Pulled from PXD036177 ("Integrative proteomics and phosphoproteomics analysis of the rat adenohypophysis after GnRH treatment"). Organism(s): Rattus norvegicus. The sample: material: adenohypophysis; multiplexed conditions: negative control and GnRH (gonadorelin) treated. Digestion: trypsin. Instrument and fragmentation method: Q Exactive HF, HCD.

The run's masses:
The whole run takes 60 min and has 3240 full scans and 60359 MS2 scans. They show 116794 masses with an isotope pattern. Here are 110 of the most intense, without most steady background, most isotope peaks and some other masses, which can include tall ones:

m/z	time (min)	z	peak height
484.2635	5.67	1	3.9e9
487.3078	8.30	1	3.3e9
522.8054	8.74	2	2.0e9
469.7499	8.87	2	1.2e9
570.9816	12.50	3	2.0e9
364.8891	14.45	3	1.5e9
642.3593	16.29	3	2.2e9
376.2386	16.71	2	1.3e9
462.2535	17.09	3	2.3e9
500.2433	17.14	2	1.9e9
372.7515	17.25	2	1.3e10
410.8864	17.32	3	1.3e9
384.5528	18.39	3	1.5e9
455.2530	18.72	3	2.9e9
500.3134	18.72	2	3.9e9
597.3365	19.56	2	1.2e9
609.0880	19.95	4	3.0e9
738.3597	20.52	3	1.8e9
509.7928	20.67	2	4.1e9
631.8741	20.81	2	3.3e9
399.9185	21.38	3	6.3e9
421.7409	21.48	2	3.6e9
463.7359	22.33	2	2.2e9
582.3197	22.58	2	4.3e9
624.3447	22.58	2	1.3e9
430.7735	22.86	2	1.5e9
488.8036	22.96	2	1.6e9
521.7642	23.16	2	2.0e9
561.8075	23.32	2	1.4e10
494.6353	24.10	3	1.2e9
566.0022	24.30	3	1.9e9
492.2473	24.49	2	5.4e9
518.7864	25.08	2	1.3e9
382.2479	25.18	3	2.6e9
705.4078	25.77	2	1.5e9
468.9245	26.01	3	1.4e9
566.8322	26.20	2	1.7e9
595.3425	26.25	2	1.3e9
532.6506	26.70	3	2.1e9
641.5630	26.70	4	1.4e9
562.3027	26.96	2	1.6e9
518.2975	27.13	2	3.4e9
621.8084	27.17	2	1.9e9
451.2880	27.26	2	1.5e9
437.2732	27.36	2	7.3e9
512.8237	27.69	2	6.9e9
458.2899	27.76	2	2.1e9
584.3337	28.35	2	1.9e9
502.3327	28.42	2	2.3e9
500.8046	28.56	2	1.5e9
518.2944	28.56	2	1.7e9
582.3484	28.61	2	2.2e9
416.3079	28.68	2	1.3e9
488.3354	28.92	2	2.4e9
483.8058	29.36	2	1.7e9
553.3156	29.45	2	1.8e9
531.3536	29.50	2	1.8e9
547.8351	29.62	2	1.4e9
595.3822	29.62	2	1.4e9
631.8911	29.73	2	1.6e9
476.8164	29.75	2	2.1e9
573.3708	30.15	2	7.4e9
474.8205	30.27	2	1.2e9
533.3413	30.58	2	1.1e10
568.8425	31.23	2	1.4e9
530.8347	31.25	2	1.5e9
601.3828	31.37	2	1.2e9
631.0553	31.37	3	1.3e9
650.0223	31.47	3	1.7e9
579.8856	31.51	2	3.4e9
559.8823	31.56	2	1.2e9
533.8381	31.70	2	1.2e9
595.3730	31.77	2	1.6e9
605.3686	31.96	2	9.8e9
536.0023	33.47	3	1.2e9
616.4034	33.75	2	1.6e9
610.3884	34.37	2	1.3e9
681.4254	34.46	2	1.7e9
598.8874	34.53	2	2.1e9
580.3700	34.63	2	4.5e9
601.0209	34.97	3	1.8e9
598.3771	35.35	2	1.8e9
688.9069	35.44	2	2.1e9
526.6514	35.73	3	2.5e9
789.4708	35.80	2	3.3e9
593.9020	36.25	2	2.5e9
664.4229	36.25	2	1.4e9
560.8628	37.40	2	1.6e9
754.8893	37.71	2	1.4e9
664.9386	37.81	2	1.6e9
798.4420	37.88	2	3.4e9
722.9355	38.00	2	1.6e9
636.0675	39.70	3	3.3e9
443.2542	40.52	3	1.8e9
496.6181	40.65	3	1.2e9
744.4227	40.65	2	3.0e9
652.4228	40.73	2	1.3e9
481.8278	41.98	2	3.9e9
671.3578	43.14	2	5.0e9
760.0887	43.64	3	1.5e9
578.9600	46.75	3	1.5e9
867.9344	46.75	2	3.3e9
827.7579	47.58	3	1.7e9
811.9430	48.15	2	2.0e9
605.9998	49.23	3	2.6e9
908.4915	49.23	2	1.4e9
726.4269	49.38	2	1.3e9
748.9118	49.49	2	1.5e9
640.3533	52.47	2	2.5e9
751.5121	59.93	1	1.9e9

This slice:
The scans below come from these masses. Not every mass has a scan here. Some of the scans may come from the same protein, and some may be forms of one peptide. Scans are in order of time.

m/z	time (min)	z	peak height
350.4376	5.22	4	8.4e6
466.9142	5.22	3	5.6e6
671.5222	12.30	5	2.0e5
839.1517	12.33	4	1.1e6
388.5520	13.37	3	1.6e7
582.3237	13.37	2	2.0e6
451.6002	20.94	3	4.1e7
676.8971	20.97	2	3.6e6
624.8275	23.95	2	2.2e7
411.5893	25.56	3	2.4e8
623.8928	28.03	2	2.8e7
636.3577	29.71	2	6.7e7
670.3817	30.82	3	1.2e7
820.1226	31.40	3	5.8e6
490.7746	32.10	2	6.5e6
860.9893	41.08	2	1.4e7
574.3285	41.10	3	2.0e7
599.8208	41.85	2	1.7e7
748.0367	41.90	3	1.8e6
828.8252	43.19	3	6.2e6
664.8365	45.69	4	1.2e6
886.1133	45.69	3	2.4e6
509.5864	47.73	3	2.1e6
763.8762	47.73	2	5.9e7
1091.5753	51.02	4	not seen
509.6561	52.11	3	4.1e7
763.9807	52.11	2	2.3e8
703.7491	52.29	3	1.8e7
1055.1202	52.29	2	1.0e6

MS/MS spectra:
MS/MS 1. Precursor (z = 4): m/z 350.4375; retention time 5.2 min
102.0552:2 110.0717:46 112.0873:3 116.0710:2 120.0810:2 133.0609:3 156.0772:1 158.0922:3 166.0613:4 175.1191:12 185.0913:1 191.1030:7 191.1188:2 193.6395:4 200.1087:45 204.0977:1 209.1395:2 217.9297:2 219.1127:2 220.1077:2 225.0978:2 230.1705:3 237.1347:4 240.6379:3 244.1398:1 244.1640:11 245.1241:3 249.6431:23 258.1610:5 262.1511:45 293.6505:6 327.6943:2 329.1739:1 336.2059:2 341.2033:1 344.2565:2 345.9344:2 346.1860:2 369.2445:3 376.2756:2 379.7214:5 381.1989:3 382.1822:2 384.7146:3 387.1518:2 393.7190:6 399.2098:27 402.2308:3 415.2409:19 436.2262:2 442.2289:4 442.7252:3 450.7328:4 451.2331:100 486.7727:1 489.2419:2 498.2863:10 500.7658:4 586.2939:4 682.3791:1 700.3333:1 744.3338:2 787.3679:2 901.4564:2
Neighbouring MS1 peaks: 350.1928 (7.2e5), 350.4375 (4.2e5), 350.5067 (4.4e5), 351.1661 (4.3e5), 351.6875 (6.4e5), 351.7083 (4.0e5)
Assignment: [+229.1629]-REPSSDVHSR
Confidence: confident
Annotated peaks: 102.0552 is Imm-E, 110.0717 is Imm-H, 112.0873 is Imm-R-NH3, 158.0922 is y1-NH3+, 175.1191 is y1+, 185.0913 is PS internal, 191.1030 is y3-H2O++, 193.6395 is b1++, 200.1087 is y3++, 209.1395 is VH-CO internal, 225.0978 is HS internal, 230.1705 is intact tag, 237.1347 is VH internal, 240.6379 is y4-H2O++, 244.1398 is y2-H2O+, 245.1241 is y2-NH3+, 249.6431 is y4++, 258.1610 is b2++, 262.1511 is y2+, 345.9344 is precursor-H2O++++, 346.1860 is precursor-H2O++++ isotope, 381.1989 is y3-H2O+, 382.1822 is y3-NH3+, 384.7146 is b5-H2O++, 387.1518 is PSSD internal, 393.7190 is b5++, 399.2098 is y3+, 442.2289 is b6-H2O++, 451.2331 is b6++, 500.7658 is b7++, 682.3791 is b4-NH3+, 700.3333 is y6+, 787.3679 is y7+, 901.4564 is b6+

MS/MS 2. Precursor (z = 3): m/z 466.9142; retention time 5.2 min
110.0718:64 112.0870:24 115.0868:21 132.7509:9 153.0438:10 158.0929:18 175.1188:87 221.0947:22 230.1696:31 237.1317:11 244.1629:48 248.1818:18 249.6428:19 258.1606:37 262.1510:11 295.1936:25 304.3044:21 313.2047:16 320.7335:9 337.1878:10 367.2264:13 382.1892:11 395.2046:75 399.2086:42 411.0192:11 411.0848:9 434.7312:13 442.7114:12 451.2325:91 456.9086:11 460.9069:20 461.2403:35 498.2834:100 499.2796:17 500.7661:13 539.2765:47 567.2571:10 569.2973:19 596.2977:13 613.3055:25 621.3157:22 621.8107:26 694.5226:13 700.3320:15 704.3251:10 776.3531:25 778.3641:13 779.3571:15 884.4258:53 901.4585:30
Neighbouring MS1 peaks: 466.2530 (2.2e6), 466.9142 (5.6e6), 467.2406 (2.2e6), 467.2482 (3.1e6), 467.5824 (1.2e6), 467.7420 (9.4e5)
Same neutral mass as scan 1, at another charge and at about the same time. Recurring here: that scan's b6+, b6++, b7++, y1+, y2+, y3+, y4++ and y6+.
Assignment: [+229.1629]-REPSSDVHSR
Confidence: confident
Annotated peaks: 110.0718 is Imm-H, 112.0870 is Imm-R-NH3, 158.0929 is y1-NH3+, 175.1188 is y1+, 230.1696 is intact tag, 249.6428 is y4++, 258.1606 is b2++, 262.1510 is y2+, 399.2086 is y3+, 442.7114 is y8++, 451.2325 is b6++, 460.9069 is precursor-H2O+++, 461.2403 is precursor-NH3+++, 498.2834 is y4+, 500.7661 is b7++, 569.2973 is b8++, 613.3055 is y5+, 700.3320 is y6+, 884.4258 is y8+, 901.4585 is b6+

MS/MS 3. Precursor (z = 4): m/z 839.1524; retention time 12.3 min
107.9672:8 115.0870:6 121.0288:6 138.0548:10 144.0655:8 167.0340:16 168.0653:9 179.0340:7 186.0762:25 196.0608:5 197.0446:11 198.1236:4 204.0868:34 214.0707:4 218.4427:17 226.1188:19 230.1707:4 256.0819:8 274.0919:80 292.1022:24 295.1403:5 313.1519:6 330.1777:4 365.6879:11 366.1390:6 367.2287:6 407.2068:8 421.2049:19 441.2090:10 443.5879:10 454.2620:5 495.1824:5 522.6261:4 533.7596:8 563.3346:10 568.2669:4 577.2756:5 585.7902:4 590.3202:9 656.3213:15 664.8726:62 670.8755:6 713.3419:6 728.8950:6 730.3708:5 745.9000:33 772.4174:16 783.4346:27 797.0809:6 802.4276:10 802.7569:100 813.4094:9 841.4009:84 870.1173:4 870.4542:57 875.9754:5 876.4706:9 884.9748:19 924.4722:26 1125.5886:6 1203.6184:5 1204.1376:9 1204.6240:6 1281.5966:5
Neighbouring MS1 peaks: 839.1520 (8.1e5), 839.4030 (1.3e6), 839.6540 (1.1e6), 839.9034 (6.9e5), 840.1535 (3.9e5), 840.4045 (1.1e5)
Assignment: [+229.1629]-HSSDGQPQSQPPTRGPSGK[+229.1629], carrying O-linked sugar of composition HexNAc1Hex1NeuAc2 (+947.323 Da) at an undetermined site
Confidence: fairly confident
Annotated peaks: 138.0548 is HexNAc fragment oxonium, 144.0655 is HexNAc fragment oxonium, 168.0653 is HexNAc-2H2O oxonium, 186.0762 is HexNAc-H2O oxonium, 198.1236 is QP-CO internal, 204.0868 is HexNAc oxonium, 226.1188 is QP internal, 230.1707 is intact tag, 274.0919 is NeuAc-H2O oxonium, 292.1022 is NeuAc oxonium, 295.1403 is PQS-H2O internal, 313.1519 is PQS internal, 366.1390 is HexHexNAc oxonium, 367.2287 is b1+, 421.2049 is b6++, 441.2090 is QPQS internal, 454.2620 is b2+, 522.6261 is y13+++, 533.7596 is b8++, 563.3346 is y9++, 568.2669 is b9-H2O++, 577.2756 is b9++, 656.3213 is b4+, 670.8755 is y11++, 713.3419 is b5+, 783.4346 is y13++, 802.7569 is Y0+++, 813.4094 is a6+, 841.4009 is b6+, 870.4542 is Y1+++, 875.9754 is y15++, 876.4706 is y15++ isotope, 1281.5966 is b10+

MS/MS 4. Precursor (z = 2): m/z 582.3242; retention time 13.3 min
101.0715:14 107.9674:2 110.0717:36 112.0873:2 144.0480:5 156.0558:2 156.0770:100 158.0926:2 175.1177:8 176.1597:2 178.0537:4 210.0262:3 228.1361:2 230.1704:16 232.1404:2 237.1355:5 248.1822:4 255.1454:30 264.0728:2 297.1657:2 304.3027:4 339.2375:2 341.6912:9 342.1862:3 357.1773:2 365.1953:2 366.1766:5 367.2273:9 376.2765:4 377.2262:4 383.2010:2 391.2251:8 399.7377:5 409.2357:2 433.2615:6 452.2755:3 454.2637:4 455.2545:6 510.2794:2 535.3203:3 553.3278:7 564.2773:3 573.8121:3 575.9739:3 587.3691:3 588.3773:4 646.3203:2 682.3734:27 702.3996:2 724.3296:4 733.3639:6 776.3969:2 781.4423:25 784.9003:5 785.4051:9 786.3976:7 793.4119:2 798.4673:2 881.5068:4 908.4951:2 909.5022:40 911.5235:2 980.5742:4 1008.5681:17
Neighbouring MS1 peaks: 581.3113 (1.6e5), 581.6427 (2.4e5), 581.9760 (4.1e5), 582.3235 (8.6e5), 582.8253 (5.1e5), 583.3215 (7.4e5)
Assignment: [+229.1629]-HSVEVQVH
Confidence: confident
Annotated peaks: 101.0715 is Imm-Q, 110.0717 is Imm-H, 156.0770 is y1+, 228.1361 is VQ internal, 230.1704 is intact tag, 237.1355 is y2-H2O+, 255.1454 is y2+, 339.2375 is a1+, 341.6912 is b4++, 357.1773 is EVQ internal, 365.1953 is y3-H2O+, 366.1766 is y3-NH3+, 367.2273 is b1+, 383.2010 is y3+, 391.2251 is b5++, 454.2637 is b2+, 455.2545 is b6++, 535.3203 is b3-H2O+, 553.3278 is b3+, 573.8121 is precursor-NH3++, 682.3734 is b4+, 781.4423 is b5+, 881.5068 is a6+, 909.5022 is b6+, 980.5742 is a7+, 1008.5681 is b7+

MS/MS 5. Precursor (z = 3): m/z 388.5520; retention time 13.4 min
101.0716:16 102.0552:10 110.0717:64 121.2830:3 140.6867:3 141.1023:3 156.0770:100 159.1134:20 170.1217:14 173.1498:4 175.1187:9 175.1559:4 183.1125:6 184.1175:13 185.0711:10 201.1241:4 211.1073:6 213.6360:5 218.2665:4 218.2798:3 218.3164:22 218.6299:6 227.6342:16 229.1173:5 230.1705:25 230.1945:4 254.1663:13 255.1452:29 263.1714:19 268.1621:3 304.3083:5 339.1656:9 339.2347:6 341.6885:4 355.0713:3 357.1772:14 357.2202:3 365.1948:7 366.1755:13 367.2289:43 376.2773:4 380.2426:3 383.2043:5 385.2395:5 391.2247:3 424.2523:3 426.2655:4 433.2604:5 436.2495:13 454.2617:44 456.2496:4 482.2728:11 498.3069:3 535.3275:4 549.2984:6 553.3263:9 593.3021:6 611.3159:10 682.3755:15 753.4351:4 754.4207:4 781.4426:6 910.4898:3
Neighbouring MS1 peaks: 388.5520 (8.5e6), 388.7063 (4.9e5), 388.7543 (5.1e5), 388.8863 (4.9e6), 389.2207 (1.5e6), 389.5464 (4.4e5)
The same neutral mass as scan 4, in a different charge state and at about the same time. The peaks in common include scan 4's b3+, b4+, b4++, b5+, b5++, y1+, y2+ and y3+.
Assignment: [+229.1629]-HSVEVQVH
Confidence: confident
Annotated peaks: 101.0716 is Imm-Q, 102.0552 is Imm-E, 110.0717 is Imm-H, 156.0770 is y1+, 184.1175 is b1++, 201.1241 is VE-CO internal, 211.1073 is VE-H2O internal, 218.6299 is b2-H2O++, 227.6342 is b2++, 229.1173 is VE internal, 230.1705 is intact tag, 255.1452 is y2+, 268.1621 is b3-H2O++, 339.1656 is EVQ-H2O internal, 339.2347 is a1+, 341.6885 is b4++, 357.1772 is EVQ internal, 365.1948 is y3-H2O+, 366.1755 is y3-NH3+, 367.2289 is b1+, 383.2043 is y3+, 391.2247 is b5++, 426.2655 is a2+, 436.2495 is b2-H2O+, 454.2617 is b2+, 482.2728 is y4+, 553.3263 is b3+, 593.3021 is y5-H2O+, 611.3159 is y5+, 682.3755 is b4+, 781.4426 is b5+

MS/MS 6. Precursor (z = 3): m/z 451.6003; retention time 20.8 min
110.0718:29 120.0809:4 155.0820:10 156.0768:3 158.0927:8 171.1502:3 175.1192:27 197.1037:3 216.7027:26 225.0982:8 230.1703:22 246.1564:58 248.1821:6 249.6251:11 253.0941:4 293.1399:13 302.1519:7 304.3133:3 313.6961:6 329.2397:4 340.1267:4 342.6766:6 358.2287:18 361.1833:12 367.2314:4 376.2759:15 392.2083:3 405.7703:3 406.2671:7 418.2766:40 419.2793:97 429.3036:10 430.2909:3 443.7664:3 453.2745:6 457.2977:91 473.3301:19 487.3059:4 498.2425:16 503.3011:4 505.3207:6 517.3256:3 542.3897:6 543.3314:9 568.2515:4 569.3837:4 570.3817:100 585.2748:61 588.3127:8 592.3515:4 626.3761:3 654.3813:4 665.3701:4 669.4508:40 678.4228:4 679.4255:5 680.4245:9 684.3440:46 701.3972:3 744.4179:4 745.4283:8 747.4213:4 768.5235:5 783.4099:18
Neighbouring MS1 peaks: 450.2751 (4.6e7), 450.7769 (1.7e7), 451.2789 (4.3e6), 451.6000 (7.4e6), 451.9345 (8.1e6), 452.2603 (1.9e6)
Assignment: [+229.1629]-GAVIVVSHDAR
Confidence: confident
Annotated peaks: 110.0718 is Imm-H, 158.0927 is y1-NH3+, 175.1192 is y1+, 197.1037 is SH-CO internal, 225.0982 is SH internal, 230.1703 is intact tag, 246.1564 is y2+, 249.6251 is y4++, 253.0941 is HD internal, 293.1399 is y5++, 340.1267 is SHD internal, 342.6766 is y6++, 358.2287 is b2+, 361.1833 is y3+, 392.2083 is y7++, 429.3036 is a3+, 457.2977 is b3+, 498.2425 is y4+, 542.3897 is a4+, 568.2515 is y5-NH3+, 570.3817 is b4+, 585.2748 is y5+, 669.4508 is b5+, 684.3440 is y6+, 768.5235 is b6+, 783.4099 is y7+

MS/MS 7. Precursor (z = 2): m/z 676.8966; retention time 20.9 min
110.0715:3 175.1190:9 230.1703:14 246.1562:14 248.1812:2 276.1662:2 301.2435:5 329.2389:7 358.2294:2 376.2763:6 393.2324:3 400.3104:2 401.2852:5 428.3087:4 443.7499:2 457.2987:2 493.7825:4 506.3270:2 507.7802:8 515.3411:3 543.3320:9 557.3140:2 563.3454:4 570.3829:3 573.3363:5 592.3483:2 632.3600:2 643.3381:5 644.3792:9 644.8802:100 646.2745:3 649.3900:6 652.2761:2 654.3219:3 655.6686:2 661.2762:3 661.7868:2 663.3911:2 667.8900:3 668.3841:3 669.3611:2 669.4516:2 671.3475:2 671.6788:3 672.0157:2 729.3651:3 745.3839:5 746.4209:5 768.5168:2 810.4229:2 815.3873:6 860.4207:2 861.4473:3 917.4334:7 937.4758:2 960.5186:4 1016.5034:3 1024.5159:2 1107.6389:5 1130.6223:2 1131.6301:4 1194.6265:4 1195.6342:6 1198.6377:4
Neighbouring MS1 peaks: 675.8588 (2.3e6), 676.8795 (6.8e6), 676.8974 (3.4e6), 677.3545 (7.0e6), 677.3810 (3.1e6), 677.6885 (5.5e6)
The same neutral mass as scan 6, at another charge and at about the same time. Shared peaks include scan 6's b2+, b3+, b4+, b5+, b6+, y1+ and y2+.
Assignment: [+229.1629]-GAVIVVSHDAR
Confidence: fairly confident
Annotated peaks: 110.0715 is Imm-H, 175.1190 is y1+, 230.1703 is intact tag, 246.1562 is y2+, 358.2294 is b2+, 457.2987 is b3+, 570.3829 is b4+, 667.8900 is precursor-H2O++, 668.3841 is precursor-NH3++, 669.4516 is b5+, 768.5168 is b6+, 1107.6389 is b9+
Probably co-isolated: [+229.1629]-RPSTQSQVGDGDGDLIR (3+), giving 401.2852 is y3+, 573.3363 is y5+, 745.3839 is y7+, 917.4334 is y9+, 1016.5034 is y10+

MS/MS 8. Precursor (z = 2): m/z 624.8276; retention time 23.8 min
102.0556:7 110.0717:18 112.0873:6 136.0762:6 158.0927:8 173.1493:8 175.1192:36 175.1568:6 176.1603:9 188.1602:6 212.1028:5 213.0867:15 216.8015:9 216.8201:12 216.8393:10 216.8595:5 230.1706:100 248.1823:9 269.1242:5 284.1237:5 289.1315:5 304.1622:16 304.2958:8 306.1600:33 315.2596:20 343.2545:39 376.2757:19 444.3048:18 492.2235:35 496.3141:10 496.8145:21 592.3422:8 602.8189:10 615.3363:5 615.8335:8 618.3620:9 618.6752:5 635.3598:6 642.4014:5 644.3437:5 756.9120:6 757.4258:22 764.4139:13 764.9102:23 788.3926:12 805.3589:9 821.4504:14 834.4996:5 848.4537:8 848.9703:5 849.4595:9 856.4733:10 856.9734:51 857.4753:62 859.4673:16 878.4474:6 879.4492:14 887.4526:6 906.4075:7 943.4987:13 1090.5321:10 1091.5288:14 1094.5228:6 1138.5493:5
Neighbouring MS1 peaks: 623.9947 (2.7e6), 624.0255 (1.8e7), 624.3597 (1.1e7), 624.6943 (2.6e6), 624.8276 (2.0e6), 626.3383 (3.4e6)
Assignment: [+229.1629]-LTPTN[+0.9840]GEMR
Confidence: confident
Annotated peaks: 102.0556 is Imm-E, 112.0873 is Imm-R-NH3, 158.0927 is y1-NH3+, 175.1192 is y1+, 230.1706 is intact tag, 289.1315 is y2-NH3+, 306.1600 is y2+, 315.2596 is a1+, 343.2545 is b1+, 444.3048 is b2+, 492.2235 is y4+, 642.4014 is b4+, 757.4258 is b5+, 805.3589 is y7+, 906.4075 is y8+, 943.4987 is b7+

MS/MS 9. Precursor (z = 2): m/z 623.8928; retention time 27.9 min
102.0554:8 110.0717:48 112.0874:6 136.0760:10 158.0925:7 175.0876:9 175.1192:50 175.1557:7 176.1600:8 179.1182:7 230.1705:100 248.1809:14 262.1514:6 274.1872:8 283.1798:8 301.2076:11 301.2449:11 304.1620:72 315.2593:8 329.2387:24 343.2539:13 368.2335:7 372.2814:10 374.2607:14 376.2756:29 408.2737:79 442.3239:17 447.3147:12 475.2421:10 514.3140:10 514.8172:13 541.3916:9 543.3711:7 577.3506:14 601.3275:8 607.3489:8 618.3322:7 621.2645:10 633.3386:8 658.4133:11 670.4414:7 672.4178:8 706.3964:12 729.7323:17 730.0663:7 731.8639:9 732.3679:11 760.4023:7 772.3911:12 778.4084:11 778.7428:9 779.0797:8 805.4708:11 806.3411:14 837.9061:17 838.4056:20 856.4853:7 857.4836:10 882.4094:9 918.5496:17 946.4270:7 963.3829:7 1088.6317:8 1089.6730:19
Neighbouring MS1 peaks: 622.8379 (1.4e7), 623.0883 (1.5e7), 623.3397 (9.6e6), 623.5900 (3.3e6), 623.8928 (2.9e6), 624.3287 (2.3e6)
Assignment: [+229.1629]-VLVESNK[+229.1629]
Confidence: confident
Annotated peaks: 102.0554 is Imm-E, 230.1705 is intact tag, 301.2449 is a1+, 329.2387 is b1+, 376.2756 is y1+, 442.3239 is b2+, 541.3916 is b3+, 577.3506 is y3+, 670.4414 is b4+, 706.3964 is y4+, 805.4708 is y5+, 918.5496 is y6+

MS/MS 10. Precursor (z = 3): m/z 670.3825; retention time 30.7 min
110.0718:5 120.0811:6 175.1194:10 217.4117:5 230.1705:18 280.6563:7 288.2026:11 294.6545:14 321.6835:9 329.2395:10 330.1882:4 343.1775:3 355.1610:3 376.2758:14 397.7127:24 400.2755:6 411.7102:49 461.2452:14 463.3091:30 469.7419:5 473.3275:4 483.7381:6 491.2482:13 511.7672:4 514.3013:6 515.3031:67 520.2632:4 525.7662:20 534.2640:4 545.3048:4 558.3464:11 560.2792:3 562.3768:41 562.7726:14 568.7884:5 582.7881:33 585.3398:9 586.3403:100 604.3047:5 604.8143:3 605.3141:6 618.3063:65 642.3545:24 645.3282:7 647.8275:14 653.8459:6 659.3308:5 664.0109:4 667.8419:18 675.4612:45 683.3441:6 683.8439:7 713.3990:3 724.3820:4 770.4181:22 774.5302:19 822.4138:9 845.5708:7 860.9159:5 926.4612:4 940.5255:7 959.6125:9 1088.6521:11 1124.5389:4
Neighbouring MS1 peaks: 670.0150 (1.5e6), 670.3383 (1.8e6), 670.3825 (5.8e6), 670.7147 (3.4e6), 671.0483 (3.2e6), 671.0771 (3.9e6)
Assignment: [+229.1629]-C[+57.0215]TPPHVENAVIVSK[+229.1629]
Confidence: confident
Annotated peaks: 110.0718 is Imm-H, 230.1705 is intact tag, 376.2758 is y1+, 411.7102 is b5++, 461.2452 is b6++, 463.3091 is y2+, 491.2482 is b2+, 525.7662 is b7++, 560.2792 is PPHVE internal, 562.3768 is y3+, 582.7881 is b8++, 618.3063 is b9++, 659.3308 is b10-NH3++, 667.8419 is b10++, 675.4612 is y4+, 724.3820 is b11++, 774.5302 is y5+, 822.4138 is b5+, 845.5708 is y6+, 959.6125 is y7+, 1088.6521 is y8+

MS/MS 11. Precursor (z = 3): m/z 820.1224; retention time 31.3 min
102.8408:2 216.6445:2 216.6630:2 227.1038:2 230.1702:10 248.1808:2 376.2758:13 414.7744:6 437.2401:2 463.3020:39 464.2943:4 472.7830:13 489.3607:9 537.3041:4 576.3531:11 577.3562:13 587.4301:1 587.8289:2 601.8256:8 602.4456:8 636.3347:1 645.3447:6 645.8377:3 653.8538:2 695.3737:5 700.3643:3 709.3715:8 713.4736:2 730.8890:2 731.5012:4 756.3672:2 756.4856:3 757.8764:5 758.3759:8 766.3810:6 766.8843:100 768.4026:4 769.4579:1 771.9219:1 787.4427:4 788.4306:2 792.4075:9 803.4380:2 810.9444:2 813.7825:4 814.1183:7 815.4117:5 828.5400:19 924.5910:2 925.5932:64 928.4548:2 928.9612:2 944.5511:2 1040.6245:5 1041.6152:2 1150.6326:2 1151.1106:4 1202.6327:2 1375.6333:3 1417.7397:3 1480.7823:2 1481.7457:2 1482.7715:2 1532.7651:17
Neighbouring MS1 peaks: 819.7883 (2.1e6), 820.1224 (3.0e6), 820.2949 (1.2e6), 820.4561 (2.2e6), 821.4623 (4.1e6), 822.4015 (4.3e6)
Assignment: [+229.1629]-K[+229.1629]NQDEESQDPPELLK[+229.1629] with an M+1 precursor
Confidence: confident
Annotated peaks: 227.1038 is PE internal, 230.1702 is intact tag, 376.2758 is y1+, 414.7744 is y5++, 437.2401 is PPEL internal, 463.3020 is y6++, 472.7830 is b4++, 489.3607 is y2+, 537.3041 is b5++, 587.4301 is b1+, 601.8256 is b6++, 602.4456 is y3+, 636.3347 is b7-H2O++, 645.3447 is b7++, 700.3643 is b8-H2O++, 709.3715 is b8++, 713.4736 is y4-H2O+, 757.8764 is b9-H2O++, 758.3759 is b9-NH3++, 766.8843 is b9++, 813.7825 is precursor-H2O+++, 814.1183 is precursor-NH3+++, 815.4117 is b10++, 828.5400 is y5+, 925.5932 is y6+, 928.4548 is b12++, 928.9612 is b12++ isotope, 944.5511 is b4+, 1040.6245 is y7+, 1417.7397 is b8+, 1532.7651 is b9+

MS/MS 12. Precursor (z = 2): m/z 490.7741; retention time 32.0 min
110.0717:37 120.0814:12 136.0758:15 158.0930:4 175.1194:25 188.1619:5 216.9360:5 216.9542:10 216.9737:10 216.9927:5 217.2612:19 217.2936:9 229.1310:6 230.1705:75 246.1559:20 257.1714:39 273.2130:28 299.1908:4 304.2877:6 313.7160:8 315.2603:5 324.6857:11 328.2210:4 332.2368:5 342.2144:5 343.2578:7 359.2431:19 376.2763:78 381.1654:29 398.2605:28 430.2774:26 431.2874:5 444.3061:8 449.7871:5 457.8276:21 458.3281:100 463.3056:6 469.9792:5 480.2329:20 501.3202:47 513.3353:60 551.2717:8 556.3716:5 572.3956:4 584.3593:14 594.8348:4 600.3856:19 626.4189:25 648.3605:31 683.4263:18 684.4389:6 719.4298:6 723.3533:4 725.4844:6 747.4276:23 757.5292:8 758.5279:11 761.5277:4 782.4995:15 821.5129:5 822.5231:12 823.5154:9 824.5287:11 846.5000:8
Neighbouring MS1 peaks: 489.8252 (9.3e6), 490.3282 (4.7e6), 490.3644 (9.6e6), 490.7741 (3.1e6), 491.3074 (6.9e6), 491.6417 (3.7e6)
Assignment: [+229.1629]-C[+47.9847]VAALAR
Confidence: fairly confident
Annotated peaks: 158.0930 is y1-NH3+, 175.1194 is y1+, 229.1310 is y2-NH3+, 230.1705 is intact tag, 246.1559 is y2+, 342.2144 is y3-NH3+, 359.2431 is y3+, 381.1654 is b1+, 430.2774 is y4+, 480.2329 is b2+, 501.3202 is y5+, 551.2717 is b3+, 600.3856 is y6+

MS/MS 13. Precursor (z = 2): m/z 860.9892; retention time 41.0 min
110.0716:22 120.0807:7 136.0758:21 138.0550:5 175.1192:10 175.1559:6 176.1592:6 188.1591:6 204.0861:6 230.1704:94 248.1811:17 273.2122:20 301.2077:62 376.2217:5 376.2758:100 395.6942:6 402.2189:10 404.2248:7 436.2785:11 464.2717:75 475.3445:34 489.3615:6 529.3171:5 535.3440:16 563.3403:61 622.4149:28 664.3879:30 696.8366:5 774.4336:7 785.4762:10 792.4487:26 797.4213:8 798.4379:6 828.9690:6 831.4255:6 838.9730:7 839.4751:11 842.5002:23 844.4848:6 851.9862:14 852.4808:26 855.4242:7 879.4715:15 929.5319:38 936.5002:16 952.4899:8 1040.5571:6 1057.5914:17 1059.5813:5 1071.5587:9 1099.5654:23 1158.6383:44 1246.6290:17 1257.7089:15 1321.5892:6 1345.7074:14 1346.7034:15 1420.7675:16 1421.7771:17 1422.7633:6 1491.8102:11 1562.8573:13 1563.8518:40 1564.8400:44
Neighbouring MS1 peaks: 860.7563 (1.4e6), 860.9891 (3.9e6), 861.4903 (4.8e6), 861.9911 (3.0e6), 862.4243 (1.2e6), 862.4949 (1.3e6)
Assignment: [+229.1629]-AYVTQSGYFVK[+229.1629]
Confidence: confident
Annotated peaks: 120.0807 is Imm-F, 136.0758 is Imm-Y, 230.1704 is intact tag, 273.2122 is a1+, 301.2077 is b1+, 376.2758 is y1+, 436.2785 is a2+, 464.2717 is b2+, 475.3445 is y2+, 535.3440 is a3+, 563.3403 is b3+, 622.4149 is y3+, 664.3879 is b4+, 774.4336 is b5-H2O+, 785.4762 is y4+, 792.4487 is b5+, 842.5002 is y5+, 851.9862 is precursor-H2O++, 852.4808 is precursor-NH3++, 879.4715 is b6+, 929.5319 is y6+, 936.5002 is b7+, 1040.5571 is y7-NH3+, 1057.5914 is y7+, 1099.5654 is b8+, 1158.6383 is y8+, 1246.6290 is b9+, 1257.7089 is y9+, 1345.7074 is b10+, 1346.7034 is b10+ isotope, 1420.7675 is y10+, 1421.7771 is y10+ isotope

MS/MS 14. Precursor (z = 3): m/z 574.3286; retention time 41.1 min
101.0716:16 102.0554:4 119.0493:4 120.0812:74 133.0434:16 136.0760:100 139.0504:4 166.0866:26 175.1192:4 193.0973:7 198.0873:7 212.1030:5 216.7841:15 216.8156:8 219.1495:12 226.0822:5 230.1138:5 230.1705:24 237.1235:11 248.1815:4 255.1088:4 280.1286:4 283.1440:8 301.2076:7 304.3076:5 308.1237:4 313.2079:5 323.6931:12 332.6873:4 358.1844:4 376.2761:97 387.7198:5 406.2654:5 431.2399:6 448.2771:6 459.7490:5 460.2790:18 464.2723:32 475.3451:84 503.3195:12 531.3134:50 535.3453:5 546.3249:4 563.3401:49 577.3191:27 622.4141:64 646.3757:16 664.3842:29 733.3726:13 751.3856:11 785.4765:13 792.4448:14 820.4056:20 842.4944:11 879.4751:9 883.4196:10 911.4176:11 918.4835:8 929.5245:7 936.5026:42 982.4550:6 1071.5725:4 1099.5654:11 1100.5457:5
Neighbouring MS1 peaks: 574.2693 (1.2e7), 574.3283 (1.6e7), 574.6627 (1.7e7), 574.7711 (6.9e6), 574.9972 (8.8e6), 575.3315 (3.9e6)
Same neutral mass as scan 13, in a different charge state and at about the same time. Shared peaks include scan 13's b7+, b8+, y1+, y2+, y3+, y4+, y5+ and y6+.
Assignment: [+229.1629]-AYVTQSGYFVK[+229.1629]
Confidence: confident
Annotated peaks: 101.0716 is Imm-Q, 120.0812 is Imm-F, 136.0760 is Imm-Y, 212.1030 is TQ-H2O internal, 230.1138 is TQ internal, 230.1705 is intact tag, 301.2076 is b1+, 308.1237 is SGY internal, 376.2761 is y1+, 464.2723 is b2+, 475.3451 is y2+, 535.3453 is a3+, 563.3401 is b3+, 622.4141 is y3+, 646.3757 is b4-H2O+, 664.3842 is b4+, 785.4765 is y4+, 792.4448 is b5+, 842.4944 is y5+, 879.4751 is b6+, 918.4835 is b7-H2O+, 929.5245 is y6+, 936.5026 is b7+, 1071.5725 is a8+, 1099.5654 is b8+
Probably co-isolated: [+229.1629]-FAESSC[+57.0215]AF (2+), giving 166.0866 is y1+, 237.1235 is y2+, 448.2771 is b2+, 577.3191 is b3+, 751.3856 is b5+, 911.4176 is b6+, 982.4550 is b7+

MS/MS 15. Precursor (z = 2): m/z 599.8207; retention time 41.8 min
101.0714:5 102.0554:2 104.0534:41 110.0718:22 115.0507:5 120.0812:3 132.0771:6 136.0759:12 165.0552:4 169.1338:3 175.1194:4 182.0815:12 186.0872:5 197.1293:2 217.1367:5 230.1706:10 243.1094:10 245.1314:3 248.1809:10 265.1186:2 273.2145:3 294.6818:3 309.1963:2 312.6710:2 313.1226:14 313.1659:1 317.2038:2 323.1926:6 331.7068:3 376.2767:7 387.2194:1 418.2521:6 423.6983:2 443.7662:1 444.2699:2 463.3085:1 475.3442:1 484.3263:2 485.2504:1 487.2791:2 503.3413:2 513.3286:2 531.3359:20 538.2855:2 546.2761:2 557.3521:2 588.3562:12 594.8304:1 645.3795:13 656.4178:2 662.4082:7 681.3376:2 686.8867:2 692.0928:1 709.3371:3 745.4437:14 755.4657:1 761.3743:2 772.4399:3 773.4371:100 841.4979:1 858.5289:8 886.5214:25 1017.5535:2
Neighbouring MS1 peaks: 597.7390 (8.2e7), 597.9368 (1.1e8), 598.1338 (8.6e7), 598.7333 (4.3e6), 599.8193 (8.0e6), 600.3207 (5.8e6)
Assignment: [+229.1629]-STIGGQIMY
Confidence: confident
Annotated peaks: 101.0714 is Imm-Q, 104.0534 is Imm-M, 115.0507 is GG internal, 136.0759 is Imm-Y, 182.0815 is y1+, 186.0872 is GQ internal, 217.1367 is IM-CO internal, 230.1706 is intact tag, 243.1094 is GGQ internal, 245.1314 is IM internal, 313.1226 is y2+, 317.2038 is b1+, 418.2521 is b2+, 503.3413 is a3+, 513.3286 is b3-H2O+, 531.3359 is b3+, 588.3562 is b4+, 645.3795 is b5+, 745.4437 is a6+, 773.4371 is b6+, 858.5289 is a7+, 886.5214 is b7+, 1017.5535 is b8+

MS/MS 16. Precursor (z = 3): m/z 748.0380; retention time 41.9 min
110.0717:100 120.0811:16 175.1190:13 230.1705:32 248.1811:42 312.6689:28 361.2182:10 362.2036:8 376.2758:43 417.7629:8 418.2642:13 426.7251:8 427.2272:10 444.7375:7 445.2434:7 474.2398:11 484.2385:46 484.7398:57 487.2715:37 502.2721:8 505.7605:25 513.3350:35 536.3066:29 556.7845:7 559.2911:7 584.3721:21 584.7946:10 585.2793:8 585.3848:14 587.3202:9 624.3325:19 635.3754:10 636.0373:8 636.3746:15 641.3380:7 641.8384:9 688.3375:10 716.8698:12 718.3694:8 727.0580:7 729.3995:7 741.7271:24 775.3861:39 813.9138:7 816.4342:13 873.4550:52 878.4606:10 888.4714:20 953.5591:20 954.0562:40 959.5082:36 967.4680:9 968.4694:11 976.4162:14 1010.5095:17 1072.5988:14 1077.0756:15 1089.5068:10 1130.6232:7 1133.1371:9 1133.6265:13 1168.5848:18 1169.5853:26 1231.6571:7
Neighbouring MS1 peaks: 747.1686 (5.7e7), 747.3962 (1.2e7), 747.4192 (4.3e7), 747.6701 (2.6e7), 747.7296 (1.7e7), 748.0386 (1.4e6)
Assignment: [+229.1629]-DVDEC[+57.0215]QLFQDQVC[+57.0215]K[+229.1629]
Confidence: fairly confident
Annotated peaks: 120.0811 is Imm-F, 230.1705 is intact tag, 376.2758 is y1+, 536.3066 is y2+, 559.2911 is b3+, 635.3754 is y3+, 688.3375 is b4+, 878.4606 is y5+, 976.4162 is b6+, 1089.5068 is b7+
Probably co-isolated: [+229.1629]-EDLMGLAIGTHGSNIQQAR (3+), giving 175.1190 is y1+, 474.2398 is b2+, 502.2721 is y4+, 587.3202 is b3+, 718.3694 is b4+, 729.3995 is y6+, 775.3861 is b5+, 816.4342 is y7+, 873.4550 is y8+, 888.4714 is b6+, 959.5082 is b7+, 1010.5095 is y9+, 1168.5848 is y11+

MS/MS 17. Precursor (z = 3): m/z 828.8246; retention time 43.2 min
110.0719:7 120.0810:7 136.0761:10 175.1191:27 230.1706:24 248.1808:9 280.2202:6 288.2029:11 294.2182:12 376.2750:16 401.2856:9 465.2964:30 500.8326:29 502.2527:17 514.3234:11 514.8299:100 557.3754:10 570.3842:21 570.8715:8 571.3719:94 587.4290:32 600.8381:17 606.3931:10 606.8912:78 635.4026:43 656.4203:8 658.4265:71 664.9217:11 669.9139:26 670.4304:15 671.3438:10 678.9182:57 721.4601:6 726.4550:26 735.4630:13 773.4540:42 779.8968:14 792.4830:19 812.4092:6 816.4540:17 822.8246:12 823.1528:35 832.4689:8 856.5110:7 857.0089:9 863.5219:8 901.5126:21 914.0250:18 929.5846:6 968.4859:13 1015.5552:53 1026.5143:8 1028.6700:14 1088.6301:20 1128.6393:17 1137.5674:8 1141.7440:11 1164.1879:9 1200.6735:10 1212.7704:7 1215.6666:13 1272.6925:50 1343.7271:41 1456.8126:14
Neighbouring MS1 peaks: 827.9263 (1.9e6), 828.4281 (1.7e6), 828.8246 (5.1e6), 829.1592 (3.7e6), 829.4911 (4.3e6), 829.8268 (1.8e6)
Assignment: [+229.1629]-K[+229.1629]PGSTVIAGSINQN[+0.9840]GSLLIR
Confidence: confident
Annotated peaks: 175.1191 is y1+, 230.1706 is intact tag, 288.2029 is y2+, 294.2182 is b1++, 401.2856 is y3+, 465.2964 is b5++, 514.8299 is b6++, 571.3719 is b7++, 587.4290 is b1+, 606.8912 is b8++, 635.4026 is b9++, 658.4265 is y6+, 669.9139 is b10-H2O++, 678.9182 is b10++, 726.4550 is b11-H2O++, 735.4630 is b11++, 773.4540 is y7+, 792.4830 is b12++, 822.8246 is precursor-H2O+++, 823.1528 is precursor-NH3+++, 856.5110 is b13++, 857.0089 is b13++ isotope, 901.5126 is y8+, 914.0250 is b14++, 929.5846 is b5+, 1015.5552 is y9+, 1128.6393 is y10+, 1141.7440 is b7+, 1212.7704 is b8+, 1215.6666 is y11+, 1272.6925 is y12+, 1343.7271 is y13+, 1456.8126 is y14+

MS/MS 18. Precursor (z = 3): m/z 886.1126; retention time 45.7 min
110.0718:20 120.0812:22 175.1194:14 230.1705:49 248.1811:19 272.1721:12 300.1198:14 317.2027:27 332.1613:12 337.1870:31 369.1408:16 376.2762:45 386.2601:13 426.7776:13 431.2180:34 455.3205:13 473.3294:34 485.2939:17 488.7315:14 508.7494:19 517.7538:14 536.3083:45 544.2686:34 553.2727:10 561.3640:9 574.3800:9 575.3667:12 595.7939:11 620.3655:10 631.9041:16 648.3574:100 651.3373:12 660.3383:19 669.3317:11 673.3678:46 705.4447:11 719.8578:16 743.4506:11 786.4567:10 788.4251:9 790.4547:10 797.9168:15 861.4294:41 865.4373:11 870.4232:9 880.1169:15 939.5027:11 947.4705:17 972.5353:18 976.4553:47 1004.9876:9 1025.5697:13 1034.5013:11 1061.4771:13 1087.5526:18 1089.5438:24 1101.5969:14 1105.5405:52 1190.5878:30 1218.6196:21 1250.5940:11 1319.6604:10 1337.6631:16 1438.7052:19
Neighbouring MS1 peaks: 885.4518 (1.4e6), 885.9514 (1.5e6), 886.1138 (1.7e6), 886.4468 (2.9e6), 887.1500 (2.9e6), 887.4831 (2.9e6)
Assignment: [+229.1629]-SPAYPSDSAITFTIDGMHC[+57.0215]K[+229.1629]
Confidence: confident
Annotated peaks: 110.0718 is Imm-H, 120.0812 is Imm-F, 230.1705 is intact tag, 300.1198 is PSD internal, 317.2027 is b1+, 332.1613 is PAY internal, 337.1870 is y3++, 376.2762 is y1+, 386.2601 is a2+, 431.2180 is y5++, 485.2939 is b3+, 488.7315 is y6++, 536.3083 is y2+, 595.7939 is y8++, 620.3655 is a4+, 648.3574 is b4+, 669.3317 is y9++, 673.3678 is y3+, 719.8578 is y10++, 861.4294 is y5+, 947.4705 is b7+, 976.4553 is y6+, 1004.9876 is y16++, 1034.5013 is b8+, 1089.5438 is y7+, 1105.5405 is b9+, 1190.5878 is y8+, 1218.6196 is b10+, 1319.6604 is b11+, 1337.6631 is y9+, 1438.7052 is y10+

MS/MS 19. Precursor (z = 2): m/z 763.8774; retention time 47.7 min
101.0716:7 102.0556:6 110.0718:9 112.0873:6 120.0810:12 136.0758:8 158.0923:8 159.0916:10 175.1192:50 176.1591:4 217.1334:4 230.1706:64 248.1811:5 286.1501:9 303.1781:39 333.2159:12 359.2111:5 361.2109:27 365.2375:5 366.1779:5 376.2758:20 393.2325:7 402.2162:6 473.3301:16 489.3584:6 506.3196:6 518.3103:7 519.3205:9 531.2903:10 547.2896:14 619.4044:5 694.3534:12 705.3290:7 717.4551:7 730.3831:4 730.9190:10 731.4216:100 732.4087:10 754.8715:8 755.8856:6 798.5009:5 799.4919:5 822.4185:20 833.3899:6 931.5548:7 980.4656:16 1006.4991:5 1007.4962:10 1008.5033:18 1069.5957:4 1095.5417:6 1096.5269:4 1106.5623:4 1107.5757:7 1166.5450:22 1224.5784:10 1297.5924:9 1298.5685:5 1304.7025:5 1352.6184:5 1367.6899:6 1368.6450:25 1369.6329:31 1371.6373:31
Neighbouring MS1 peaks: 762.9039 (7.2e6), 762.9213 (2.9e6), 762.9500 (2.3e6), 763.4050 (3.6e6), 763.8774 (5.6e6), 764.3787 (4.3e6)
Assignment: [+229.1629]-MWFQWSEQR
Confidence: confident
Annotated peaks: 101.0716 is Imm-Q, 102.0556 is Imm-E, 112.0873 is Imm-R-NH3, 120.0810 is Imm-F, 158.0923 is y1-NH3+, 159.0916 is Imm-W, 175.1192 is y1+, 230.1706 is intact tag, 286.1501 is y2-NH3+, 303.1781 is y2+, 333.2159 is a1+, 361.2109 is b1+, 547.2896 is b2+, 694.3534 is b3+, 705.3290 is y5+, 754.8715 is precursor-H2O++, 822.4185 is b4+, 833.3899 is y6+, 980.4656 is y7+, 1008.5033 is b5+, 1095.5417 is b6+, 1166.5450 is y8+, 1224.5784 is b7+, 1352.6184 is b8+

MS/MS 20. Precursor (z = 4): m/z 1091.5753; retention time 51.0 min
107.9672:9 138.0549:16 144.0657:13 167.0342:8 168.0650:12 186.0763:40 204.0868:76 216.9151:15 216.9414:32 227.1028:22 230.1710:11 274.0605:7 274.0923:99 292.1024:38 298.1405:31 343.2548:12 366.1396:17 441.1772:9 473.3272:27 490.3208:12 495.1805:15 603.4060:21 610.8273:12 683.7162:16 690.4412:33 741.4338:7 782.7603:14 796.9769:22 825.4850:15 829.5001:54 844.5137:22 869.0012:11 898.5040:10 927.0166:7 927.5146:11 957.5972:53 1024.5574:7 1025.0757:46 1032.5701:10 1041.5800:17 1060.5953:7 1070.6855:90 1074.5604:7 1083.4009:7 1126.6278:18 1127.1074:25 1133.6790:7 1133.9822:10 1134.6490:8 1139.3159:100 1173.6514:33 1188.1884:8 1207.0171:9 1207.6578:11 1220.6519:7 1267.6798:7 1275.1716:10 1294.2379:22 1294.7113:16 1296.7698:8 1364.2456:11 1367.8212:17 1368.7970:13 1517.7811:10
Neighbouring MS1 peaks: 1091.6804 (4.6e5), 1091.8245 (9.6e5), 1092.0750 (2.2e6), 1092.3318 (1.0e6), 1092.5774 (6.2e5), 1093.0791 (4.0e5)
Assignment: [+229.1629]-LFISPGLLPEAPSQSGPPK[+229.1629]PDPTGTPK[+229.1629] plus O-linked sugar of composition HexNAc1Hex1NeuAc2 (+947.323 Da), site not determined
Confidence: fairly confident
Annotated peaks: 138.0549 is HexNAc fragment oxonium, 144.0657 is HexNAc fragment oxonium, 168.0650 is HexNAc-2H2O oxonium, 186.0763 is HexNAc-H2O oxonium, 204.0868 is HexNAc oxonium, 227.1028 is PE internal, 230.1710 is intact tag, 274.0923 is NeuAc-H2O oxonium, 292.1024 is NeuAc oxonium, 298.1405 is PEA internal, 343.2548 is b1+, 366.1396 is HexHexNAc oxonium, 473.3272 is y2+, 490.3208 is b2+, 603.4060 is b3+, 683.7162 is y16+++, 690.4412 is b4+, 782.7603 is y19+++, 796.9769 is y11++, 825.4850 is y12++, 829.5001 is y6+, 844.5137 is b6+, 869.0012 is y13++, 927.5146 is y7-NH3+, 957.5972 is b7+, 1024.5574 is y8-NH3+, 1025.0757 is y16++, 1041.5800 is y8+, 1060.5953 is y17++, 1070.6855 is b8+, 1139.3159 is Y0+++, 1173.6514 is y19++, 1188.1884 is b19++, 1207.0171 is Y1+++, 1294.2379 is b21++, 1296.7698 is b10+, 1367.8212 is b11+

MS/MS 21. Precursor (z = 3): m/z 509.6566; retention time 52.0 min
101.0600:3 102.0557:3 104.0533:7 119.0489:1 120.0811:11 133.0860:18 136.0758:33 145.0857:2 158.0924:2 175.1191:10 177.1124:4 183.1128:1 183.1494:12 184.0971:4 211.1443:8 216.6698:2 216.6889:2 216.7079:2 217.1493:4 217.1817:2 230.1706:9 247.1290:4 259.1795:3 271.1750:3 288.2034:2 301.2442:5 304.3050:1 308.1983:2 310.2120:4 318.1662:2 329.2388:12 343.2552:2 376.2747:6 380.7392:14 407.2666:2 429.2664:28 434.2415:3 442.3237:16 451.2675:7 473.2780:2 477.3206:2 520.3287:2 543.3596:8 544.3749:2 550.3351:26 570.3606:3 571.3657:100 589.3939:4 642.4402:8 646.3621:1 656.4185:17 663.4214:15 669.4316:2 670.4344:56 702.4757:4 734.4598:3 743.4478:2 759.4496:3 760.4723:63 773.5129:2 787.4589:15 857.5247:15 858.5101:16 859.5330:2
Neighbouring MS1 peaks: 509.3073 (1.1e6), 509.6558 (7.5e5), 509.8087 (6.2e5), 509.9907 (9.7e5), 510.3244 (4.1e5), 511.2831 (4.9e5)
Assignment: [+229.1629]-VLEVPPIVYLR
Confidence: confident
Annotated peaks: 102.0557 is Imm-E, 136.0758 is Imm-Y, 158.0924 is y1-NH3+, 175.1191 is y1+, 183.1494 is PI-CO internal, 211.1443 is PI internal, 230.1706 is intact tag, 271.1750 is y2-NH3+, 288.2034 is y2+, 301.2442 is a1+, 308.1983 is PPI internal, 310.2120 is PIV internal, 329.2388 is b1+, 380.7392 is y6++, 407.2666 is VPPI internal, 429.2664 is y7++, 434.2415 is y3-NH3+, 442.3237 is b2+, 451.2675 is y3+, 473.2780 is PIVY internal, 550.3351 is y4+, 571.3657 is b3+, 642.4402 is a4+, 663.4214 is y5+, 670.4344 is b4+, 743.4478 is y6-NH3+, 760.4723 is y6+, 857.5247 is y7+

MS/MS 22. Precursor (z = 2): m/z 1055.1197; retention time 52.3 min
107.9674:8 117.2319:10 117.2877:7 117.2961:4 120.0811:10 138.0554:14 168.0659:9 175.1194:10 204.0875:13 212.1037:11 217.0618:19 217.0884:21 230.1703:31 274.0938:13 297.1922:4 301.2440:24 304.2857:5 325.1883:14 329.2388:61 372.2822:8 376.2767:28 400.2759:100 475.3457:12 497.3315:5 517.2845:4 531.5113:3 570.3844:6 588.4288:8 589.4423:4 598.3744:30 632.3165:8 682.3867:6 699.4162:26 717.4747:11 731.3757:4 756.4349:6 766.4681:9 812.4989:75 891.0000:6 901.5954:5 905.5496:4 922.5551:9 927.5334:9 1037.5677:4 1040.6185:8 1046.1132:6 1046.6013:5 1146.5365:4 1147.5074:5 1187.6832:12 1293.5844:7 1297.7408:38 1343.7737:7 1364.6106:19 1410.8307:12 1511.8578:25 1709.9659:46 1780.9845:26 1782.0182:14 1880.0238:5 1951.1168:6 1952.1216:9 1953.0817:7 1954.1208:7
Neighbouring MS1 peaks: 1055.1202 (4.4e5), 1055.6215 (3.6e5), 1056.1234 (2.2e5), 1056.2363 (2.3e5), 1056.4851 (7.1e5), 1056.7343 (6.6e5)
Assignment: [+229.1629]-VAPTPAGVFIDIPISNIR
Confidence: confident
Annotated peaks: 120.0811 is Imm-F, 175.1194 is y1+, 230.1703 is intact tag, 301.2440 is a1+, 325.1883 is PAGV internal, 329.2388 is b1+, 372.2822 is a2+, 400.2759 is b2+, 497.3315 is b3+, 570.3844 is a4+, 598.3744 is b4+, 682.3867 is y6-NH3+, 699.4162 is y6+, 756.4349 is y14++, 766.4681 is b6+, 812.4989 is y7+, 891.0000 is y17++, 922.5551 is b8+, 927.5334 is y8+, 1040.6185 is y9+, 1046.1132 is precursor-H2O++, 1046.6013 is precursor-NH3++, 1187.6832 is y10+, 1297.7408 is b11+, 1343.7737 is y12+, 1410.8307 is b12+, 1511.8578 is y14+, 1709.9659 is y16+, 1780.9845 is y17+

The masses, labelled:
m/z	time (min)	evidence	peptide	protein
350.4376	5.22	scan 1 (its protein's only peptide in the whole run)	[+229.1629]-REPSSDVHSR	Ncbp3 (rests on one peptide)
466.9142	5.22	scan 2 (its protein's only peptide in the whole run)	[+229.1629]-REPSSDVHSR	Ncbp3 (rests on one peptide)
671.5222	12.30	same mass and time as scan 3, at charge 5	[+229.1629]-HSSDGQPQSQPPTRGPSGK[+229.1629] and O-linked sugar of composition HexNAc1Hex1NeuAc2 (+947.323 Da), position not fixed by the fragments	Gpr108
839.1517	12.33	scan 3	[+229.1629]-HSSDGQPQSQPPTRGPSGK[+229.1629] with O-linked sugar of composition HexNAc1Hex1NeuAc2 (+947.323 Da); the site is not settled	Gpr108
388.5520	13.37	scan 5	[+229.1629]-HSVEVQVH	Acot7
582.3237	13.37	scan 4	[+229.1629]-HSVEVQVH	Acot7
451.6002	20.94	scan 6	[+229.1629]-GAVIVVSHDAR	Abcf1
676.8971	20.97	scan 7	[+229.1629]-GAVIVVSHDAR	Abcf1
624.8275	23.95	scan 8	[+229.1629]-LTPTN[+0.9840]GEMR	Abcf1
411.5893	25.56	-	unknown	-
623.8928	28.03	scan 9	[+229.1629]-VLVESNK[+229.1629]	Atp7a
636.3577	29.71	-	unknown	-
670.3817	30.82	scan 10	[+229.1629]-C[+57.0215]TPPHVENAVIVSK[+229.1629]	Cr1l
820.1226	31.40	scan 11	[+229.1629]-K[+229.1629]NQDEESQDPPELLK[+229.1629] with an M+1 precursor	Abcf1
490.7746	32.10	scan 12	[+229.1629]-C[+47.9847]VAALAR	Acot7
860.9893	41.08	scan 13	[+229.1629]-AYVTQSGYFVK[+229.1629]	Adprh
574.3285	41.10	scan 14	[+229.1629]-AYVTQSGYFVK[+229.1629]	Adprh
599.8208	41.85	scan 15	[+229.1629]-STIGGQIMY	Gspt1
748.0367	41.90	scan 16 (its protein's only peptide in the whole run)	[+229.1629]-DVDEC[+57.0215]QLFQDQVC[+57.0215]K[+229.1629]	Latent-transforming growth factor beta-binding protein 4 (A6J9C1) (rests on one peptide)
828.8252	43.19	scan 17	[+229.1629]-K[+229.1629]PGSTVIAGSINQN[+0.9840]GSLLIR	Atp7a
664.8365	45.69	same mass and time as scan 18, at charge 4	[+229.1629]-SPAYPSDSAITFTIDGMHC[+57.0215]K[+229.1629]	Atp7a
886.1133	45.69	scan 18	[+229.1629]-SPAYPSDSAITFTIDGMHC[+57.0215]K[+229.1629]	Atp7a
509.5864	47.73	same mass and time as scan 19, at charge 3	[+229.1629]-MWFQWSEQR	Surf4
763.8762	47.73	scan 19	[+229.1629]-MWFQWSEQR	Surf4
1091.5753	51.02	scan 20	[+229.1629]-LFISPGLLPEAPSQSGPPK[+229.1629]PDPTGTPK[+229.1629], carrying O-linked sugar of composition HexNAc1Hex1NeuAc2 (+947.323 Da) at an undetermined site	Gpr108
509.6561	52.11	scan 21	[+229.1629]-VLEVPPIVYLR	Acot7
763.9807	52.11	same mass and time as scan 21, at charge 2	[+229.1629]-VLEVPPIVYLR	Acot7
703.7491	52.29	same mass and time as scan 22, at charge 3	[+229.1629]-VAPTPAGVFIDIPISNIR	Dlat
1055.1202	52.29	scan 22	[+229.1629]-VAPTPAGVFIDIPISNIR	Dlat

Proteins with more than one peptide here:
- Scans 3 and 20: 2 peptides of Protein GPR108 (Gpr108, Q6P6V6). These scans cover residues 138-164 and 203-221 of its 577 residues.
- Scans 4, 5, 12 and 21: 3 peptides of Cytosolic acyl coenzyme A thioester hydrolase (Acot7, Q64559). These scans cover residues 101-107, 135-142 and 174-184 of its 381 residues.
- Scans 6, 7, 8 and 11: 3 peptides of ATP-binding cassette sub-family F member 1 (Abcf1, Q6MG08). These scans cover residues 583-597, 669-677 and 784-794 of its 839 residues.
- Scans 9, 17 and 18: 3 peptides of Copper-transporting ATPase 1 (Atp7a, P70705). These scans cover residues 270-289, 876-895 and 1053-1059 of its 1492 residues.